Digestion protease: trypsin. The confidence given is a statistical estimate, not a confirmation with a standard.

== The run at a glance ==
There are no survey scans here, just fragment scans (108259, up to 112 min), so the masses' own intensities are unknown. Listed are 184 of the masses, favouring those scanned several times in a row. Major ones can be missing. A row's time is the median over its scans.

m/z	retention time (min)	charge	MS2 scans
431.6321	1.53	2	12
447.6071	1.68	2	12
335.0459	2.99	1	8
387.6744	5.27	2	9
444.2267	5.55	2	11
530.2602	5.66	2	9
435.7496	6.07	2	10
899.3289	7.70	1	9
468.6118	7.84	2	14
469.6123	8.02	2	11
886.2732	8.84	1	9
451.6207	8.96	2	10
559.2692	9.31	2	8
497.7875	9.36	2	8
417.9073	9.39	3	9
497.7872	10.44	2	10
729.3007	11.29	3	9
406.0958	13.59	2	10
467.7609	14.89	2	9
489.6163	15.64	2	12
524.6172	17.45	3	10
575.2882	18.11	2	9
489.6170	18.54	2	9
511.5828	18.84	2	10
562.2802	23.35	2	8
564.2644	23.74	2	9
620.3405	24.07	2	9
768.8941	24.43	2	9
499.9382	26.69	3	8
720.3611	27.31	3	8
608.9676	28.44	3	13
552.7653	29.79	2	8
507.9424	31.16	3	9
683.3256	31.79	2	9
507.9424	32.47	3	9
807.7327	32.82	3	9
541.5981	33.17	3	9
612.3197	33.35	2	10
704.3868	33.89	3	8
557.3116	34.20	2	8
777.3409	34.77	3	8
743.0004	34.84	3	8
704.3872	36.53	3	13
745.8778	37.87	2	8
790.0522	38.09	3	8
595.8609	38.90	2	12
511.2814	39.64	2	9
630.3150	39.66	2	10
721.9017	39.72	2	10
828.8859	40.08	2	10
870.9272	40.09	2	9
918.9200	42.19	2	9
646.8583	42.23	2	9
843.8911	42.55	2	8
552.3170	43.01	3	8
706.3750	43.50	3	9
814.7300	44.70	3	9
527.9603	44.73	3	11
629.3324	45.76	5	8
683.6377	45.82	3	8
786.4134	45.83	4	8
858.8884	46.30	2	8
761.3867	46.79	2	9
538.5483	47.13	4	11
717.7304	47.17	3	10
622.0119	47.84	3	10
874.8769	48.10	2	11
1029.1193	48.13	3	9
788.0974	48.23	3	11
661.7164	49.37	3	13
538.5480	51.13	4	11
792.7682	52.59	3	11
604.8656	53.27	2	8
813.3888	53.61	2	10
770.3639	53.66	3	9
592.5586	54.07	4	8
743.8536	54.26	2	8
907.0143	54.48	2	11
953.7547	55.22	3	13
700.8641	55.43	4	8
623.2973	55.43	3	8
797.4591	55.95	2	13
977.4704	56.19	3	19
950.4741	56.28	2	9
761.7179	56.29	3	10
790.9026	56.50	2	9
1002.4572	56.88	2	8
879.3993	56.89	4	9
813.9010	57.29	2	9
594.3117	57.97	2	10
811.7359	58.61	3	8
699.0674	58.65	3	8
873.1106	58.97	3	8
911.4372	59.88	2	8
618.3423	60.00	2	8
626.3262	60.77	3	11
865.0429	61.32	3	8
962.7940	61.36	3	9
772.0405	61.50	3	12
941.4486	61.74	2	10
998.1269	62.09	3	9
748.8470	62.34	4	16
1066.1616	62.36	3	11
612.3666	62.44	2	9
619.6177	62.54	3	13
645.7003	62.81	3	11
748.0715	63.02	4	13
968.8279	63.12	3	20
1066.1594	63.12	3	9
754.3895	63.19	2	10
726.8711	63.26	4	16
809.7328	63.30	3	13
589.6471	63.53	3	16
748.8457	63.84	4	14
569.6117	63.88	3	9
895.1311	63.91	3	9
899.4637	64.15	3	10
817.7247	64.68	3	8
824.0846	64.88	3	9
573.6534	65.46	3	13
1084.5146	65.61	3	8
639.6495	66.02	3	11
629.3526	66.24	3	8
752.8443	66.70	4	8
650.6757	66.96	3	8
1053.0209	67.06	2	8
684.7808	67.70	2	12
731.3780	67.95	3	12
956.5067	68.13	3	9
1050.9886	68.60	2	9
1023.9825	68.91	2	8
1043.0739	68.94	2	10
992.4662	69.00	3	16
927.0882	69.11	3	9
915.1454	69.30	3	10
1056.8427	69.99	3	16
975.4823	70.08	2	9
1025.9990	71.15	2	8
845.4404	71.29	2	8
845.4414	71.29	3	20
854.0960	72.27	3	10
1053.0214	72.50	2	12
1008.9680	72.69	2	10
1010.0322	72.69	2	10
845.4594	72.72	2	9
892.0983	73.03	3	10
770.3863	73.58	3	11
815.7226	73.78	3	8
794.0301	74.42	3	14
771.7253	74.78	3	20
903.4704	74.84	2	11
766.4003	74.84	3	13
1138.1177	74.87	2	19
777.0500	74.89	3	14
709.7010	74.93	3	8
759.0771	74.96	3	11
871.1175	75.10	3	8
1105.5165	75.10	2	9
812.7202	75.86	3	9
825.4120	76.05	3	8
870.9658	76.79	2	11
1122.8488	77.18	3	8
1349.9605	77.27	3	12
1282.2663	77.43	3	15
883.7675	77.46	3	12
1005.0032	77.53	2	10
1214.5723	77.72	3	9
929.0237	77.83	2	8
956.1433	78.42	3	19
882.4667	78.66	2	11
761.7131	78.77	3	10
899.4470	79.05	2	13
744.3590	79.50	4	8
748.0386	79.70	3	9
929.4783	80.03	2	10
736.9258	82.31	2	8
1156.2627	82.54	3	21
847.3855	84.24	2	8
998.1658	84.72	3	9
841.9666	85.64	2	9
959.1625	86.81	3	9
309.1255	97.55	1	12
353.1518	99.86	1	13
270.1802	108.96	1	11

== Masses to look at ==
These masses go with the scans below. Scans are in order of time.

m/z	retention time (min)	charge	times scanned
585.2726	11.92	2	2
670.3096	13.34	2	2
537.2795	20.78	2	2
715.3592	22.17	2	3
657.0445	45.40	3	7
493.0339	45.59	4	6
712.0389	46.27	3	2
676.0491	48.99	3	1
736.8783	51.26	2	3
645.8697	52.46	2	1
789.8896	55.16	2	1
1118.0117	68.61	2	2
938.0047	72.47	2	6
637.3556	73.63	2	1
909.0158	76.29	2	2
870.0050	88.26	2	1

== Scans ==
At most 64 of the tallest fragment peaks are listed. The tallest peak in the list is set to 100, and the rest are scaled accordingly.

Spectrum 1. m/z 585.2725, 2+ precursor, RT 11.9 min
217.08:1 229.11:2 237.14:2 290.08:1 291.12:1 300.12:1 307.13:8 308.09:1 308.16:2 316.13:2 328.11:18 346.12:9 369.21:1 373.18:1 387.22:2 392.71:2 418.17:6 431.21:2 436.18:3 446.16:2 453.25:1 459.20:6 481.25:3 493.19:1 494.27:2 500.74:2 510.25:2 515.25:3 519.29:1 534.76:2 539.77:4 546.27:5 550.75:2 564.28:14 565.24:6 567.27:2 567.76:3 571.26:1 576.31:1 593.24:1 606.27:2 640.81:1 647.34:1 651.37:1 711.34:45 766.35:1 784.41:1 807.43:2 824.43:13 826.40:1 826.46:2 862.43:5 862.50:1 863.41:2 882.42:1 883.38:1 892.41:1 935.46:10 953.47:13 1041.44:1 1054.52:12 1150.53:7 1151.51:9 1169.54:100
Marked peaks:
307.13  y2
436.18  y3
564.28  y4
711.34  y5
824.43  y6
953.47  y7
1054.52  y8
346.12  b3
459.20  b4
606.27  b5
863.41  b7
418.17  y3-H2O
546.27  y4-H2O
935.46  y7-H2O
328.11  b3-H2O
431.21  a4
1169.54  precursor
290.08  internal EC(cam)
565.24  internal FKEC(cam)
ID: DTEIFKEC(cam)K (confident)

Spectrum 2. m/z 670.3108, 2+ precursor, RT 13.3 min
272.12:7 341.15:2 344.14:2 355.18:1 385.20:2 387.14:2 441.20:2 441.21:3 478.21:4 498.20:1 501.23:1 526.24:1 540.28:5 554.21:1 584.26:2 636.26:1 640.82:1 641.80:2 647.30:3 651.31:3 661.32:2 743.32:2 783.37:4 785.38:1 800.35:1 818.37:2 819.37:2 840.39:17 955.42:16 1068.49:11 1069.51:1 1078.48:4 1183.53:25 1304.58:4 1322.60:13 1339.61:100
Marked peaks:
441.21  y3
540.28  y4
783.37  y6
840.39  y7
955.42  y8
478.21  y8 2+
1068.49  y9
1183.53  y10
641.80  y11 2+
272.12  b3
385.20  b4
800.35  b8
651.31  y5-H2O
526.24  y9-NH3 2+
584.26  b11-NH3 2+
661.32  precursor-H2O 2+
1339.61  precursor
ID: GVDLDGNEVERH (confident)

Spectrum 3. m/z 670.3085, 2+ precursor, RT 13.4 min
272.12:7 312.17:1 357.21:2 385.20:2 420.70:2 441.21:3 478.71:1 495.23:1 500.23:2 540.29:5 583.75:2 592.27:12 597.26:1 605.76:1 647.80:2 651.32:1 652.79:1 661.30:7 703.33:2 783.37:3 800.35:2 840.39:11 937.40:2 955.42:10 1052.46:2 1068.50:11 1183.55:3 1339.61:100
Same precursor as scan 2 and at about the same time. Recurring here: scan 2's b8, y3, y4, y6, y7, y8, y9 and y10.
Marked peaks:
312.17  y2
441.21  y3
540.29  y4
783.37  y6
840.39  y7
420.70  y7 2+
955.42  y8
1068.50  y9
1183.55  y10
592.27  y10 2+
272.12  b3
385.20  b4
500.23  b5
800.35  b8
651.32  y5-H2O
937.40  y8-H2O
583.75  y10-NH3 2+
661.30  precursor-H2O 2+
1339.61  precursor
ID: GVDLDGNEVERH (confident)

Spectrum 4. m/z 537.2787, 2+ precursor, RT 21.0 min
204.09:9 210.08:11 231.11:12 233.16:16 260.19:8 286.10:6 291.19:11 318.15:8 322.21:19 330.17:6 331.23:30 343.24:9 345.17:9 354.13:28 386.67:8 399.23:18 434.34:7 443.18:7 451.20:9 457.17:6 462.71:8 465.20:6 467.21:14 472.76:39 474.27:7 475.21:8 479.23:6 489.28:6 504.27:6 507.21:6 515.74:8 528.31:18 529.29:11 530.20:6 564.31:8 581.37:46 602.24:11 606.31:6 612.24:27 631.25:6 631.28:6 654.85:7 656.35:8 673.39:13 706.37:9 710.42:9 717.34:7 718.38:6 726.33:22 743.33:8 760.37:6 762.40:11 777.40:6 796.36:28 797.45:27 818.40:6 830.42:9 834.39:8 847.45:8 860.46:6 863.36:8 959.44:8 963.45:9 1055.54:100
Marked peaks:
260.19  y2
331.23  y3
581.37  y5
291.19  y5 2+
710.42  y6
797.45  y7
399.23  y7 2+
472.76  y8 2+
743.33  b6
612.24  b5-H2O
796.36  b7-H2O
ID: EFSEHIALK (leaning)

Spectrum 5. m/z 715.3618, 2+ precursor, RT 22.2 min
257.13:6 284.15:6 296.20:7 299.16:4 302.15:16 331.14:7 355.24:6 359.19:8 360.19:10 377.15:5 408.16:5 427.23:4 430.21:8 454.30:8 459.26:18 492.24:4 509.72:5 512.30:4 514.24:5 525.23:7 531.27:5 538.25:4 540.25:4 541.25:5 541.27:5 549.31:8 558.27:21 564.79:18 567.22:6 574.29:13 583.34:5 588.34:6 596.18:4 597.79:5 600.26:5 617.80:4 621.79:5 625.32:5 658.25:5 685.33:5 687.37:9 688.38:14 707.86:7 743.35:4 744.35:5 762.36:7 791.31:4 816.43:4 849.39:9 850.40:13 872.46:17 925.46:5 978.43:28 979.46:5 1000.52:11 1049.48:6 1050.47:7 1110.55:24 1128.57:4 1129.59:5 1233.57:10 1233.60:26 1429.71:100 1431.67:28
Marked peaks:
574.29  y5
687.37  y6
872.46  y8
1000.52  y9
1128.57  y10
564.79  y10 2+
430.21  b4
558.27  b5
743.35  b7
492.24  y9-NH3 2+
1110.55  y10-H2O
540.25  b5-H2O
541.25  b5-NH3
427.23  internal AVQQ
ID: MAVQQGQIDVANR (fairly confident)

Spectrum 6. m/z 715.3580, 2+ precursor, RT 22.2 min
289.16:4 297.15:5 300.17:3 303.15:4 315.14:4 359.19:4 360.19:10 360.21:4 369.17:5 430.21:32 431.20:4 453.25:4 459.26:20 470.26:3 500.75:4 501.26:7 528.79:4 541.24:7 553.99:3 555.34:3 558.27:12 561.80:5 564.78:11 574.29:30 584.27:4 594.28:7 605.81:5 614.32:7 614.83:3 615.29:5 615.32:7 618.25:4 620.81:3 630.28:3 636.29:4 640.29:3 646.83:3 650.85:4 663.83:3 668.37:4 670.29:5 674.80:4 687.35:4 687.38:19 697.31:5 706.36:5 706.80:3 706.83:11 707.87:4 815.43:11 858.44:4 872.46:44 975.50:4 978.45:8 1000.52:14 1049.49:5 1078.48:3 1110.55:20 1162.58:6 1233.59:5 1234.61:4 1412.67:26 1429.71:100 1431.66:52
The same precursor as scan 5 and at about the same time. Recurring here: scan 5's b4, b5, y5, y6, y8, y9 and y10 2+.
Marked peaks:
289.16  y2
360.19  y3
459.26  y4
574.29  y5
687.38  y6
815.43  y7
872.46  y8
1000.52  y9
500.75  y9 2+
564.78  y10 2+
614.32  y11 2+
430.21  b4
558.27  b5
615.29  b6
1110.55  y10-H2O
605.81  y11-NH3 2+
541.24  b5-NH3
706.36  precursor-H2O 2+
706.83  precursor-NH3 2+
1429.71  precursor
ID: MAVQQGQIDVANR (confident)

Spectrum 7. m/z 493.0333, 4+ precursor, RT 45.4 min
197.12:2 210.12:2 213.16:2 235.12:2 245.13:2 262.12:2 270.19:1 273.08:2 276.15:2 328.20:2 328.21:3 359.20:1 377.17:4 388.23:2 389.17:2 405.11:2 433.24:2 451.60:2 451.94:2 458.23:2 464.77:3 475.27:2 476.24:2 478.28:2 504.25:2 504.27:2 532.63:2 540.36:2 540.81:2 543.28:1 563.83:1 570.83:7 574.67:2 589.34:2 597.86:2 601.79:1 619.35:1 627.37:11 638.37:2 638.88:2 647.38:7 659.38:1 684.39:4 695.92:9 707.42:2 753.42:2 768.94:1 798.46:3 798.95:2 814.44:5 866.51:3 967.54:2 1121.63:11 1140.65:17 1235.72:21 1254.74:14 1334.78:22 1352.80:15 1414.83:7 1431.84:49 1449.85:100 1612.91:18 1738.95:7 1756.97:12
Marked peaks:
388.23  y3
359.20  y6 2+
814.44  y7
1140.65  y10
570.83  y10 2+
627.37  y11 2+
1352.80  y12
451.60  y12 3+
1449.85  y13
1612.91  y14
1756.97  y16
619.35  y17 3+
213.16  b2
1334.78  y12-H2O
1431.84  y13-H2O
1738.95  y16-H2O
1235.72  b12-NH3
270.19  internal IR
ID: LVGSYPVIGIRPTIDGRR (confident)

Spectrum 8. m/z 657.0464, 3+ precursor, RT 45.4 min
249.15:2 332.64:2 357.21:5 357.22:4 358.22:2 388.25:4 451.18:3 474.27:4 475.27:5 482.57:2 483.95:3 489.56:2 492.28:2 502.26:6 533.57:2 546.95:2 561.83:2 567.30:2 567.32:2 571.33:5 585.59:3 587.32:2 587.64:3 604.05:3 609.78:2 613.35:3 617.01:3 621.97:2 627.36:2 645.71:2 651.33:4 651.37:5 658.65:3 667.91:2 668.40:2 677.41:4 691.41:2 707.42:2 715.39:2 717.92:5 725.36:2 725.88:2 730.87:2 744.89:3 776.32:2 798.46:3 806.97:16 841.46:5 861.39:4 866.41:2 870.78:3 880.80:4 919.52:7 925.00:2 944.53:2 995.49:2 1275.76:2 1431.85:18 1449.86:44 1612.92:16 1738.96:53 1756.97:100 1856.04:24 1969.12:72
The same neutral mass as scan 7, at another charge and at about the same time. Shared peaks include scan 7's y11 2+, y13, y14 and y16.
Marked peaks:
388.25  y3
627.36  y11 2+
1449.86  y13
1612.92  y14
806.97  y14 2+
1756.97  y16
1856.04  y17
357.21  b4
677.41  b13 2+
561.83  y10-H2O 2+
667.91  y12-H2O 2+
1431.85  y13-H2O
798.46  y14-NH3 2+
1738.96  y16-H2O
919.52  y17-H2O 2+
502.26  b5-H2O
668.40  b13-H2O 2+
651.37  precursor-NH3 3+
1969.12  precursor
ID: LVGSYPVIGIRPTIDGRR (fairly confident)

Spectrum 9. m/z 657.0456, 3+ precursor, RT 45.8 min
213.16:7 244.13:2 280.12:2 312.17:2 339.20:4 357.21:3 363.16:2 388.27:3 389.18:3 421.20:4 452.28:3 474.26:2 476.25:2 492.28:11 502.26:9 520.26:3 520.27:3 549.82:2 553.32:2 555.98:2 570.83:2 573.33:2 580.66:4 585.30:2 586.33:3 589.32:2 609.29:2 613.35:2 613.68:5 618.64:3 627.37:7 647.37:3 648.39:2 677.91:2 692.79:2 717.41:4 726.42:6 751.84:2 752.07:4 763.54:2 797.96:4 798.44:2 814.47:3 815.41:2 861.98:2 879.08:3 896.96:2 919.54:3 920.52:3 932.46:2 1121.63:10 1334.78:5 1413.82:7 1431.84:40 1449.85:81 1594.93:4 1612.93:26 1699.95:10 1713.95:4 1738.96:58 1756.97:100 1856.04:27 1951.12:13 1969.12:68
Same precursor as scan 8 and at about the same time. The peaks in common include that scan's b4, y11 2+, y13, y14, y16 and y17.
Marked peaks:
570.83  y10 2+
627.37  y11 2+
1449.85  y13
1612.93  y14
1699.95  y15
1756.97  y16
586.33  y16 3+
1856.04  y17
213.16  b2
357.21  b4
520.27  b5
1334.78  y12-H2O
1431.84  y13-H2O
1594.93  y14-H2O
797.96  y14-H2O 2+
798.44  y14-NH3 2+
1738.96  y16-H2O
339.20  b4-H2O
502.26  b5-H2O
492.28  a5
1969.12  precursor
244.13  internal VGS
ID: LVGSYPVIGIRPTIDGRR (fairly confident)

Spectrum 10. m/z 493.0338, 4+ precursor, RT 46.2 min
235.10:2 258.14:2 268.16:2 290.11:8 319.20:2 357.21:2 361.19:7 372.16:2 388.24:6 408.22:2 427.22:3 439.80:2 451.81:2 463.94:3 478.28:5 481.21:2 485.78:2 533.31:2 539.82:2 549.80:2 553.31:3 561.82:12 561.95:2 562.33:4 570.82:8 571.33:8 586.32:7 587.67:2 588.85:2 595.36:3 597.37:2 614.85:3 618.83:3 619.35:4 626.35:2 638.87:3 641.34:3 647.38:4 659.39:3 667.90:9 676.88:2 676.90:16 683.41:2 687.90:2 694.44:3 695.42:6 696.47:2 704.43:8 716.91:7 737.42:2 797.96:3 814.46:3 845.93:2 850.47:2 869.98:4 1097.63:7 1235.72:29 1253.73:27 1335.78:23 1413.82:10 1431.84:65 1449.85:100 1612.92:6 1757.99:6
The same precursor as scan 7. The peaks in common include scan 7's y3, y7, y10 2+, y13, y14 and y17 3+.
Marked peaks:
388.24  y3
814.46  y7
485.78  y8 2+
570.82  y10 2+
1253.73  y11
676.90  y12 2+
1449.85  y13
1612.92  y14
850.47  y15 2+
586.32  y16 3+
619.35  y17 3+
357.21  b4
533.31  y9-H2O 2+
561.82  y10-H2O 2+
562.33  y10-NH3 2+
667.90  y12-H2O 2+
1431.84  y13-H2O
716.91  y13-NH3 2+
797.96  y14-H2O 2+
869.98  y16-H2O 2+
1235.72  b12-NH3
1335.78  b13-H2O
427.22  internal PTID
ID: LVGSYPVIGIRPTIDGRR (confident)

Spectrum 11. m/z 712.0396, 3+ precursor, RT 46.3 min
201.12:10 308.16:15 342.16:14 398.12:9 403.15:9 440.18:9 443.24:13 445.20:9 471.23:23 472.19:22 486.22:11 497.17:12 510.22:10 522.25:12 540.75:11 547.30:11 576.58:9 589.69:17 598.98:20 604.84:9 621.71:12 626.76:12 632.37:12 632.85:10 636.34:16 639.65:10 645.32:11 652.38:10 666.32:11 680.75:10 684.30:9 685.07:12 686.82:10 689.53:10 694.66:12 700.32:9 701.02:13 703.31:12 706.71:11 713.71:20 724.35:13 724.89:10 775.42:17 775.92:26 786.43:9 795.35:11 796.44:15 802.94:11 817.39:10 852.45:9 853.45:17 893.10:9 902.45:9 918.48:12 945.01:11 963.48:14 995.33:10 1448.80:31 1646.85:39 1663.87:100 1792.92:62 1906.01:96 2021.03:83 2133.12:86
Marked peaks:
632.37  y6
852.45  y8
547.30  y10 2+
1448.80  y13
724.89  y13 2+
775.42  y14 2+
1663.87  y15
1792.92  y16
1906.01  y17
2021.03  y18
963.48  y9-NH3
1646.85  y15-NH3
201.12  a2
775.92  y14 2+ M+1
ID: IDIENTNQILQYGAGTQKK (confident)

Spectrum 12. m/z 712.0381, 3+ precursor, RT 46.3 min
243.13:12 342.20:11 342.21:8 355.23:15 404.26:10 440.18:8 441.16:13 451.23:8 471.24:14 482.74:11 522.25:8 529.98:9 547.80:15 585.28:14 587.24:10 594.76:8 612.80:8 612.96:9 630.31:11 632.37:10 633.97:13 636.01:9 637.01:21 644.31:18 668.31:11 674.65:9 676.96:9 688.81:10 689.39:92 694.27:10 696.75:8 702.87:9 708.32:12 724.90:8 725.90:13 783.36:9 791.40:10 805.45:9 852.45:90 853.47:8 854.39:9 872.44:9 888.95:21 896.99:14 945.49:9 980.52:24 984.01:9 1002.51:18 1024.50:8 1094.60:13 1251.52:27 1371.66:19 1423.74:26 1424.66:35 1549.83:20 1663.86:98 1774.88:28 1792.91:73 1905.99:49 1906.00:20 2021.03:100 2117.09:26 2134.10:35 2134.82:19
The same precursor as scan 11 and at about the same time. Shared peaks include that scan's y6, y8, y13 2+, y15, y16, y17 and y18.
Marked peaks:
632.37  y6
689.39  y7
852.45  y8
980.52  y9
724.90  y13 2+
1549.83  y14
1663.86  y15
1792.91  y16
1906.00  y17
2021.03  y18
342.21  b3
471.24  b4
585.28  b5
1774.88  y16-H2O
1002.51  y18-NH3 2+
668.31  b6-H2O
783.36  b7-NH3
1024.50  b9-NH3
2134.10  precursor
ID: IDIENTNQILQYGAGTQKK (confident)

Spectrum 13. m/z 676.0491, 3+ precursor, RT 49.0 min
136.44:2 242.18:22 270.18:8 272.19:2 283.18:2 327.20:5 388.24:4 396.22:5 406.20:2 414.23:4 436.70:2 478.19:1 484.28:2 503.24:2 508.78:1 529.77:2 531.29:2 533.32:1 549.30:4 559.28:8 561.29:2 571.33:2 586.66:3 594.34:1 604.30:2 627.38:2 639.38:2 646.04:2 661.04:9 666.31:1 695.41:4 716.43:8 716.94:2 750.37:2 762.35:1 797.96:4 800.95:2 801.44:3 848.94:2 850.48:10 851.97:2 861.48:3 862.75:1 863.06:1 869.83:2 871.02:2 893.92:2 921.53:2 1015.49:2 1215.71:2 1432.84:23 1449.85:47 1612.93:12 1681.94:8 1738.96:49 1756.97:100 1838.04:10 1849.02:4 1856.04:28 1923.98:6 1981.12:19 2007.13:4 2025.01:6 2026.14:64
Marked peaks:
388.24  y3
627.38  y11 2+
1449.85  y13
1612.93  y14
850.48  y15 2+
1756.97  y16
1856.04  y17
270.18  b2
327.20  b3
414.23  b4
533.32  y9-H2O 2+
1432.84  y13-NH3
716.43  y13-H2O 2+
797.96  y14-H2O 2+
1681.94  y15-H2O
1738.96  y16-H2O
1838.04  y17-H2O
396.22  b4-H2O
559.28  b5-H2O
242.18  a2
2026.14  precursor
ID: (cam)-LVGSYPVIGIRPTIDGRR (tentative)

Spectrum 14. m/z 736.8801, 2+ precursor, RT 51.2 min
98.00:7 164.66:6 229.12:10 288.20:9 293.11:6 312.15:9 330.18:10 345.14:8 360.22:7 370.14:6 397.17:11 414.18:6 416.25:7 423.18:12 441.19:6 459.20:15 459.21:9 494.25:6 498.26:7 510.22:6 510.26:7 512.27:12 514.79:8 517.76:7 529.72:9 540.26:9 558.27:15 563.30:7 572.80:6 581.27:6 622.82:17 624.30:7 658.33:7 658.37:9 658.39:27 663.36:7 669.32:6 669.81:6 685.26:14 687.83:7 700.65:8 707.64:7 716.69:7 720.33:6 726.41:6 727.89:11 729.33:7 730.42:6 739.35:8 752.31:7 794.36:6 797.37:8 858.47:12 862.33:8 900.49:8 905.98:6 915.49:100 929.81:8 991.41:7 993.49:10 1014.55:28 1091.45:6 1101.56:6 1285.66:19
Marked peaks:
658.39  y5
858.47  y7
915.49  y8
1014.55  y9
622.82  y11 2+
229.12  b2
459.21  b4
558.27  b5
563.30  y10-H2O 2+
663.36  y12-H2O 2+
441.19  b4-H2O
540.26  b5-H2O
797.37  b8-H2O
ID: EVTEVGEALEQIR (fairly confident)

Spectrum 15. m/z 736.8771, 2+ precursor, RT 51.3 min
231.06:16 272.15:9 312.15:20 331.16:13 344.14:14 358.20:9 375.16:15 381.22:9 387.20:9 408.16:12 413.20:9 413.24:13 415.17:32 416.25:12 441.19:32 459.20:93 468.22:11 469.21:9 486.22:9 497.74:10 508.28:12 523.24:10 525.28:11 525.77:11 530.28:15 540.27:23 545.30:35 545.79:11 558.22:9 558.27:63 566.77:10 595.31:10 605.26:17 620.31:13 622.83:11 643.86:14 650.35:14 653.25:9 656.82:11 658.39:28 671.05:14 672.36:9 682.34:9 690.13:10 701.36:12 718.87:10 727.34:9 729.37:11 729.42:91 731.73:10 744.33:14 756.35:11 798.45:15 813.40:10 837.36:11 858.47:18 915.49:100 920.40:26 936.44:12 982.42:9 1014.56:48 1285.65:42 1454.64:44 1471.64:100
The same precursor as scan 14 and at about the same time. Shared peaks include scan 14's b4, b5, y5, y7, y8, y9 and y11 2+.
Marked peaks:
545.30  y4
658.39  y5
729.42  y6
858.47  y7
915.49  y8
1014.56  y9
622.83  y11 2+
672.36  y12 2+
459.20  b4
558.27  b5
744.33  b7
441.19  b4-H2O
540.27  b5-H2O
530.28  a5
ID: EVTEVGEALEQIR (confident)

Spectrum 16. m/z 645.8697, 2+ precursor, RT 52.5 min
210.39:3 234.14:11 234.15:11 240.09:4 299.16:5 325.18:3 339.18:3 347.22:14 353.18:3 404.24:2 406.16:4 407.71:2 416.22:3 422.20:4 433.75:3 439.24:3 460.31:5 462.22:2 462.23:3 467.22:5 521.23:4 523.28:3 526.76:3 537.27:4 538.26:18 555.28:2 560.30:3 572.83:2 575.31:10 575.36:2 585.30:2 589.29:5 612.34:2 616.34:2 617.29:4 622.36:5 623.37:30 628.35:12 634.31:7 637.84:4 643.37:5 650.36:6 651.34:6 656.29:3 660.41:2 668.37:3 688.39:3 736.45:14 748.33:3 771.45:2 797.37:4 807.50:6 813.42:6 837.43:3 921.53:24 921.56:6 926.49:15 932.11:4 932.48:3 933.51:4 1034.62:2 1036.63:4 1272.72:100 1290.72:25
Marked peaks:
234.15  y2
460.31  y4
623.37  y5
736.45  y6
807.50  y7
921.53  y8
1034.62  y9
555.28  b5
668.37  b6
572.83  y10-H2O 2+
467.22  b4-NH3
537.27  b5-H2O
538.26  b5-NH3
651.34  b6-NH3
813.42  b7-H2O
462.23  internal NALY
ID: QQLNALYIISK (confident)

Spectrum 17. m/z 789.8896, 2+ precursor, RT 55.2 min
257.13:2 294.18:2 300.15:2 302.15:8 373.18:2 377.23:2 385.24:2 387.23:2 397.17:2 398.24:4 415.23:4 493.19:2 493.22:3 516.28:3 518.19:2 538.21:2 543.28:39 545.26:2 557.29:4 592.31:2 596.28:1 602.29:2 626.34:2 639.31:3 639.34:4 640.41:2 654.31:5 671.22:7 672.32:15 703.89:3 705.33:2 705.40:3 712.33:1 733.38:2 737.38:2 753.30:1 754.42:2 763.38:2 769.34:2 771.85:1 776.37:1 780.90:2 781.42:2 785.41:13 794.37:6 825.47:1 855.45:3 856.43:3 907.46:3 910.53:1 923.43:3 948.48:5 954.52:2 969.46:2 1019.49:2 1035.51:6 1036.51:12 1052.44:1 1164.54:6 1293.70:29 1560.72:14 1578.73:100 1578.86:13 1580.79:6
Marked peaks:
543.28  y5
672.32  y6
785.41  y7
948.48  y8
1035.51  y9
1164.54  y10
639.31  y11 2+
302.15  b3
415.23  b4
794.37  b7
907.46  b8
1036.51  b9
654.31  y6-H2O
776.37  b7-H2O
780.90  precursor-H2O 2+
493.22  internal IESY
ID: GLMIESYIEPGNQK (confident)

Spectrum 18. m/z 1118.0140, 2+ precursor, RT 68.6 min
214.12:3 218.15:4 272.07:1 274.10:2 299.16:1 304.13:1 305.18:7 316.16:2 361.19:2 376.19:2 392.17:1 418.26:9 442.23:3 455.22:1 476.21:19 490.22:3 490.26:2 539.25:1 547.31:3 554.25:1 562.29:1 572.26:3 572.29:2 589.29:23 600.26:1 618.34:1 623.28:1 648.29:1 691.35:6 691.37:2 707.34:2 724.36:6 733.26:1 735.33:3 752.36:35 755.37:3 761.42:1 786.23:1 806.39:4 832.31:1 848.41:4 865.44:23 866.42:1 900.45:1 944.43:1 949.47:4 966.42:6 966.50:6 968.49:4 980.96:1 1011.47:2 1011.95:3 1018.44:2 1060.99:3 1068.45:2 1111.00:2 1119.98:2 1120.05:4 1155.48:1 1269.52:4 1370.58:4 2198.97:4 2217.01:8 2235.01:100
Marked peaks:
218.15  y2
305.18  y3
418.26  y4
547.31  y5
691.37  y7
806.39  y8
966.42  y9
1269.52  y12
1370.58  y13
1011.47  y18 2+
1060.99  y19 2+
214.12  b2
361.19  b3
476.21  b4
589.29  b5
752.36  b6
865.44  b7
966.50  b8
572.26  b5-NH3
735.33  b6-NH3
848.41  b7-NH3
949.47  b8-NH3
724.36  a6
2235.01  precursor
539.25  internal FDLY
ID: NVFDLYITDSTC(cam)DGSELSAK (fairly confident)

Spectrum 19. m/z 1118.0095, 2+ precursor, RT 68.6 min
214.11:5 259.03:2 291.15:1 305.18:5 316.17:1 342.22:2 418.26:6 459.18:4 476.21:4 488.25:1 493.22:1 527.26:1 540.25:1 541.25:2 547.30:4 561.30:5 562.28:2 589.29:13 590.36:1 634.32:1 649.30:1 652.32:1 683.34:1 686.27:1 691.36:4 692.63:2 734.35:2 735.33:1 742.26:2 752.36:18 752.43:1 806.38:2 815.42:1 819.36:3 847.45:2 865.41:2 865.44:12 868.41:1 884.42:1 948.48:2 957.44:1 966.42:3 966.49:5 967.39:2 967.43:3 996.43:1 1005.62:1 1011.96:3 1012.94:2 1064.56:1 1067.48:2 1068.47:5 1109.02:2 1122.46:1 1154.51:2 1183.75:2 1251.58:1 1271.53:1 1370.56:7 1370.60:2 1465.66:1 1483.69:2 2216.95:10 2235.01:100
The same precursor as scan 18 and at about the same time. Shared peaks include that scan's b7, b8, y4, y5, y7, y8, y9 and y13.
Marked peaks:
418.26  y4
547.30  y5
691.36  y7
806.38  y8
966.42  y9
1067.48  y10
1154.51  y11
1370.56  y13
1483.69  y14
476.21  b4
589.29  b5
752.36  b6
865.44  b7
966.49  b8
1465.66  y14-H2O
734.35  b6-H2O
735.33  b6-NH3
847.45  b7-H2O
948.48  b8-H2O
1251.58  b11-H2O
561.30  a5
1109.02  precursor-H2O 2+
2235.01  precursor
493.22  internal YITD
ID: NVFDLYITDSTC(cam)DGSELSAK (confident)

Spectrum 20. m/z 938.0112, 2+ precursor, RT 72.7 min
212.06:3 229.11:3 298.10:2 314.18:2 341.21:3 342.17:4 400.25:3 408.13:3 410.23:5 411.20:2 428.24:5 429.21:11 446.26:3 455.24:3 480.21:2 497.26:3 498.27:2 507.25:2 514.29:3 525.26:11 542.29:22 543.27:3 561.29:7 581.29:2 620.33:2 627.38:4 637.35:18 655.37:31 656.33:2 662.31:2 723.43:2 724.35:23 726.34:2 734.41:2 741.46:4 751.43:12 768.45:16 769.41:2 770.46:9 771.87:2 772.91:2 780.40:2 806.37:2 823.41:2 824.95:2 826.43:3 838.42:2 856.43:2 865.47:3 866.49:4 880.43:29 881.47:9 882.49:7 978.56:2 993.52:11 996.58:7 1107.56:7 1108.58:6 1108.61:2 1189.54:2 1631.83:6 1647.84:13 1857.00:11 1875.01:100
Marked peaks:
446.26  y4
561.29  y5
724.35  y6
823.41  y7
880.43  y8
993.52  y9
1107.56  y10
881.47  y16 2+
428.24  b4
542.29  b5
655.37  b6
768.45  b7
882.49  b8
543.27  y5-H2O
1631.83  y15-NH3
410.23  b4-H2O
525.26  b5-NH3
751.43  b7-NH3
865.47  b8-NH3
978.56  b9-NH3
400.25  a4
627.38  a6
1875.01  precursor
341.21  internal NLI
429.21  internal LSNN
ID: LLSNNLINLGVYDEVAK (confident)

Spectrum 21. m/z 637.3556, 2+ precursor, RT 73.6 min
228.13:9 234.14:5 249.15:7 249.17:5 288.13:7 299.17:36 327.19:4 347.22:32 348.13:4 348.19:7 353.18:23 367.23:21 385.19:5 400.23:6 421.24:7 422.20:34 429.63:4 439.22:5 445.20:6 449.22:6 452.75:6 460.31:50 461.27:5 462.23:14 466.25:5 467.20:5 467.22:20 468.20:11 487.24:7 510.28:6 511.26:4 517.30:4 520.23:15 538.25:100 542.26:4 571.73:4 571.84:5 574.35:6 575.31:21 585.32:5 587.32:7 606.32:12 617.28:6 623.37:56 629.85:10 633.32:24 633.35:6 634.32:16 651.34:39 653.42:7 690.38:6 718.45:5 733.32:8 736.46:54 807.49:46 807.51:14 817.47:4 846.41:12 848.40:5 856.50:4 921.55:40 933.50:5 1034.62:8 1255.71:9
Compared with scan 16, this peptide measures about 17.03 Da lighter. The peaks in common include that scan's y4, y5, y6, y7, y8 and y9. Moved by the same mass: that scan's b5 to 538.25, b6 to 651.34.
Marked peaks:
347.22  y3
460.31  y4
623.37  y5
736.46  y6
807.49  y7
921.55  y8
461.27  y8 2+
1034.62  y9
353.18  b3
467.22  b4
538.25  b5
651.34  b6
718.45  y6-H2O
452.75  y8-NH3 2+
449.22  b4-H2O
633.32  b6-H2O
634.32  b6-NH3
299.17  internal LNA
348.19  internal ALY
ID: (pyro)-QQLNALYIISK (confident)

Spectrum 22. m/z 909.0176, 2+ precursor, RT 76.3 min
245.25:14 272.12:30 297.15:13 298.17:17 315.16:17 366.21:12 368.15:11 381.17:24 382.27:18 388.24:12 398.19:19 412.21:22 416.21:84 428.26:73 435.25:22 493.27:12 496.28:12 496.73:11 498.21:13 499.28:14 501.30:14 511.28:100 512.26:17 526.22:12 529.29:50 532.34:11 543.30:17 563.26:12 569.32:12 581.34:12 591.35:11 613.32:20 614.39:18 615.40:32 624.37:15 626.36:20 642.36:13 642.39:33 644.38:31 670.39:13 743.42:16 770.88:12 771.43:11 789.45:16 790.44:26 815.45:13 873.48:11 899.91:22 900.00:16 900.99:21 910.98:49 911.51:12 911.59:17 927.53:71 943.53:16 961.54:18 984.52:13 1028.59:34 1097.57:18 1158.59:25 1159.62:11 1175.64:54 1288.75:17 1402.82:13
Marked peaks:
614.39  y6
927.53  y9
1028.59  y10
1175.64  y11
1288.75  y12
315.16  b3
416.21  b4
529.29  b5
642.39  b6
789.45  b7
961.54  b9
743.42  y14-NH3 2+
511.28  b5-H2O
512.26  b5-NH3
624.37  b6-H2O
771.43  b7-H2O
873.48  b8-NH3
943.53  b9-H2O
501.30  a5
900.00  precursor-H2O 2+
ID: TNVTLIFTANQALLAAR (confident)

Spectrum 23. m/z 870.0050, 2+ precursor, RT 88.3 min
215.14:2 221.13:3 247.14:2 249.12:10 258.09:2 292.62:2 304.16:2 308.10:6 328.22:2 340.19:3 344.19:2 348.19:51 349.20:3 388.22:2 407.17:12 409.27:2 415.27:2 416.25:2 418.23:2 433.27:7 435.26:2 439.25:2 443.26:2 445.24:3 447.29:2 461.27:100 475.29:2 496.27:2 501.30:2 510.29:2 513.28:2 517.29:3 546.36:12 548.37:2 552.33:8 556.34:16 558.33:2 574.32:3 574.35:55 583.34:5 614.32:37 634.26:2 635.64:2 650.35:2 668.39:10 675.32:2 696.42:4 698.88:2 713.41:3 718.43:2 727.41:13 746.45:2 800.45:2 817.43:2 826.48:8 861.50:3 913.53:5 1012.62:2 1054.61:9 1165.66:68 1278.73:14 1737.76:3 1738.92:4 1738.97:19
Marked peaks:
614.32  y5
727.41  y6
826.48  y7
1165.66  y10
583.34  y10 2+
1278.73  y11
696.42  y12 2+
249.12  b2
348.19  b3
461.27  b4
574.35  b5
800.45  b7
913.53  b8
1012.62  b9
574.32  y10-H2O 2+
443.26  b4-H2O
556.34  b5-H2O
221.13  a2
546.36  a5
861.50  precursor-NH3 2+
439.25  internal PELV
552.33  internal PELVL
ID: TFVIIPELVLPNREV (confident)

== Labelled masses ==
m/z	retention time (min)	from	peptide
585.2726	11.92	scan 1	DTEIFKEC(cam)K
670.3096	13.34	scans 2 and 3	GVDLDGNEVERH
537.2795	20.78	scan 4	EFSEHIALK (uncertain)
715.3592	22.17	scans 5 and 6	MAVQQGQIDVANR
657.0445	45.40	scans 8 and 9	LVGSYPVIGIRPTIDGRR
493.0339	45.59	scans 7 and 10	LVGSYPVIGIRPTIDGRR
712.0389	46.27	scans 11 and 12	IDIENTNQILQYGAGTQKK
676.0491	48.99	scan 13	(cam)-LVGSYPVIGIRPTIDGRR (only a guess)
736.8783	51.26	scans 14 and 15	EVTEVGEALEQIR
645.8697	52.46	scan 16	QQLNALYIISK
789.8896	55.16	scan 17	GLMIESYIEPGNQK
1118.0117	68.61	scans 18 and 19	NVFDLYITDSTC(cam)DGSELSAK
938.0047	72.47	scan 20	LLSNNLINLGVYDEVAK
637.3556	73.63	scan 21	(pyro)-QQLNALYIISK
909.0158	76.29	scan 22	TNVTLIFTANQALLAAR
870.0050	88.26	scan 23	TFVIIPELVLPNREV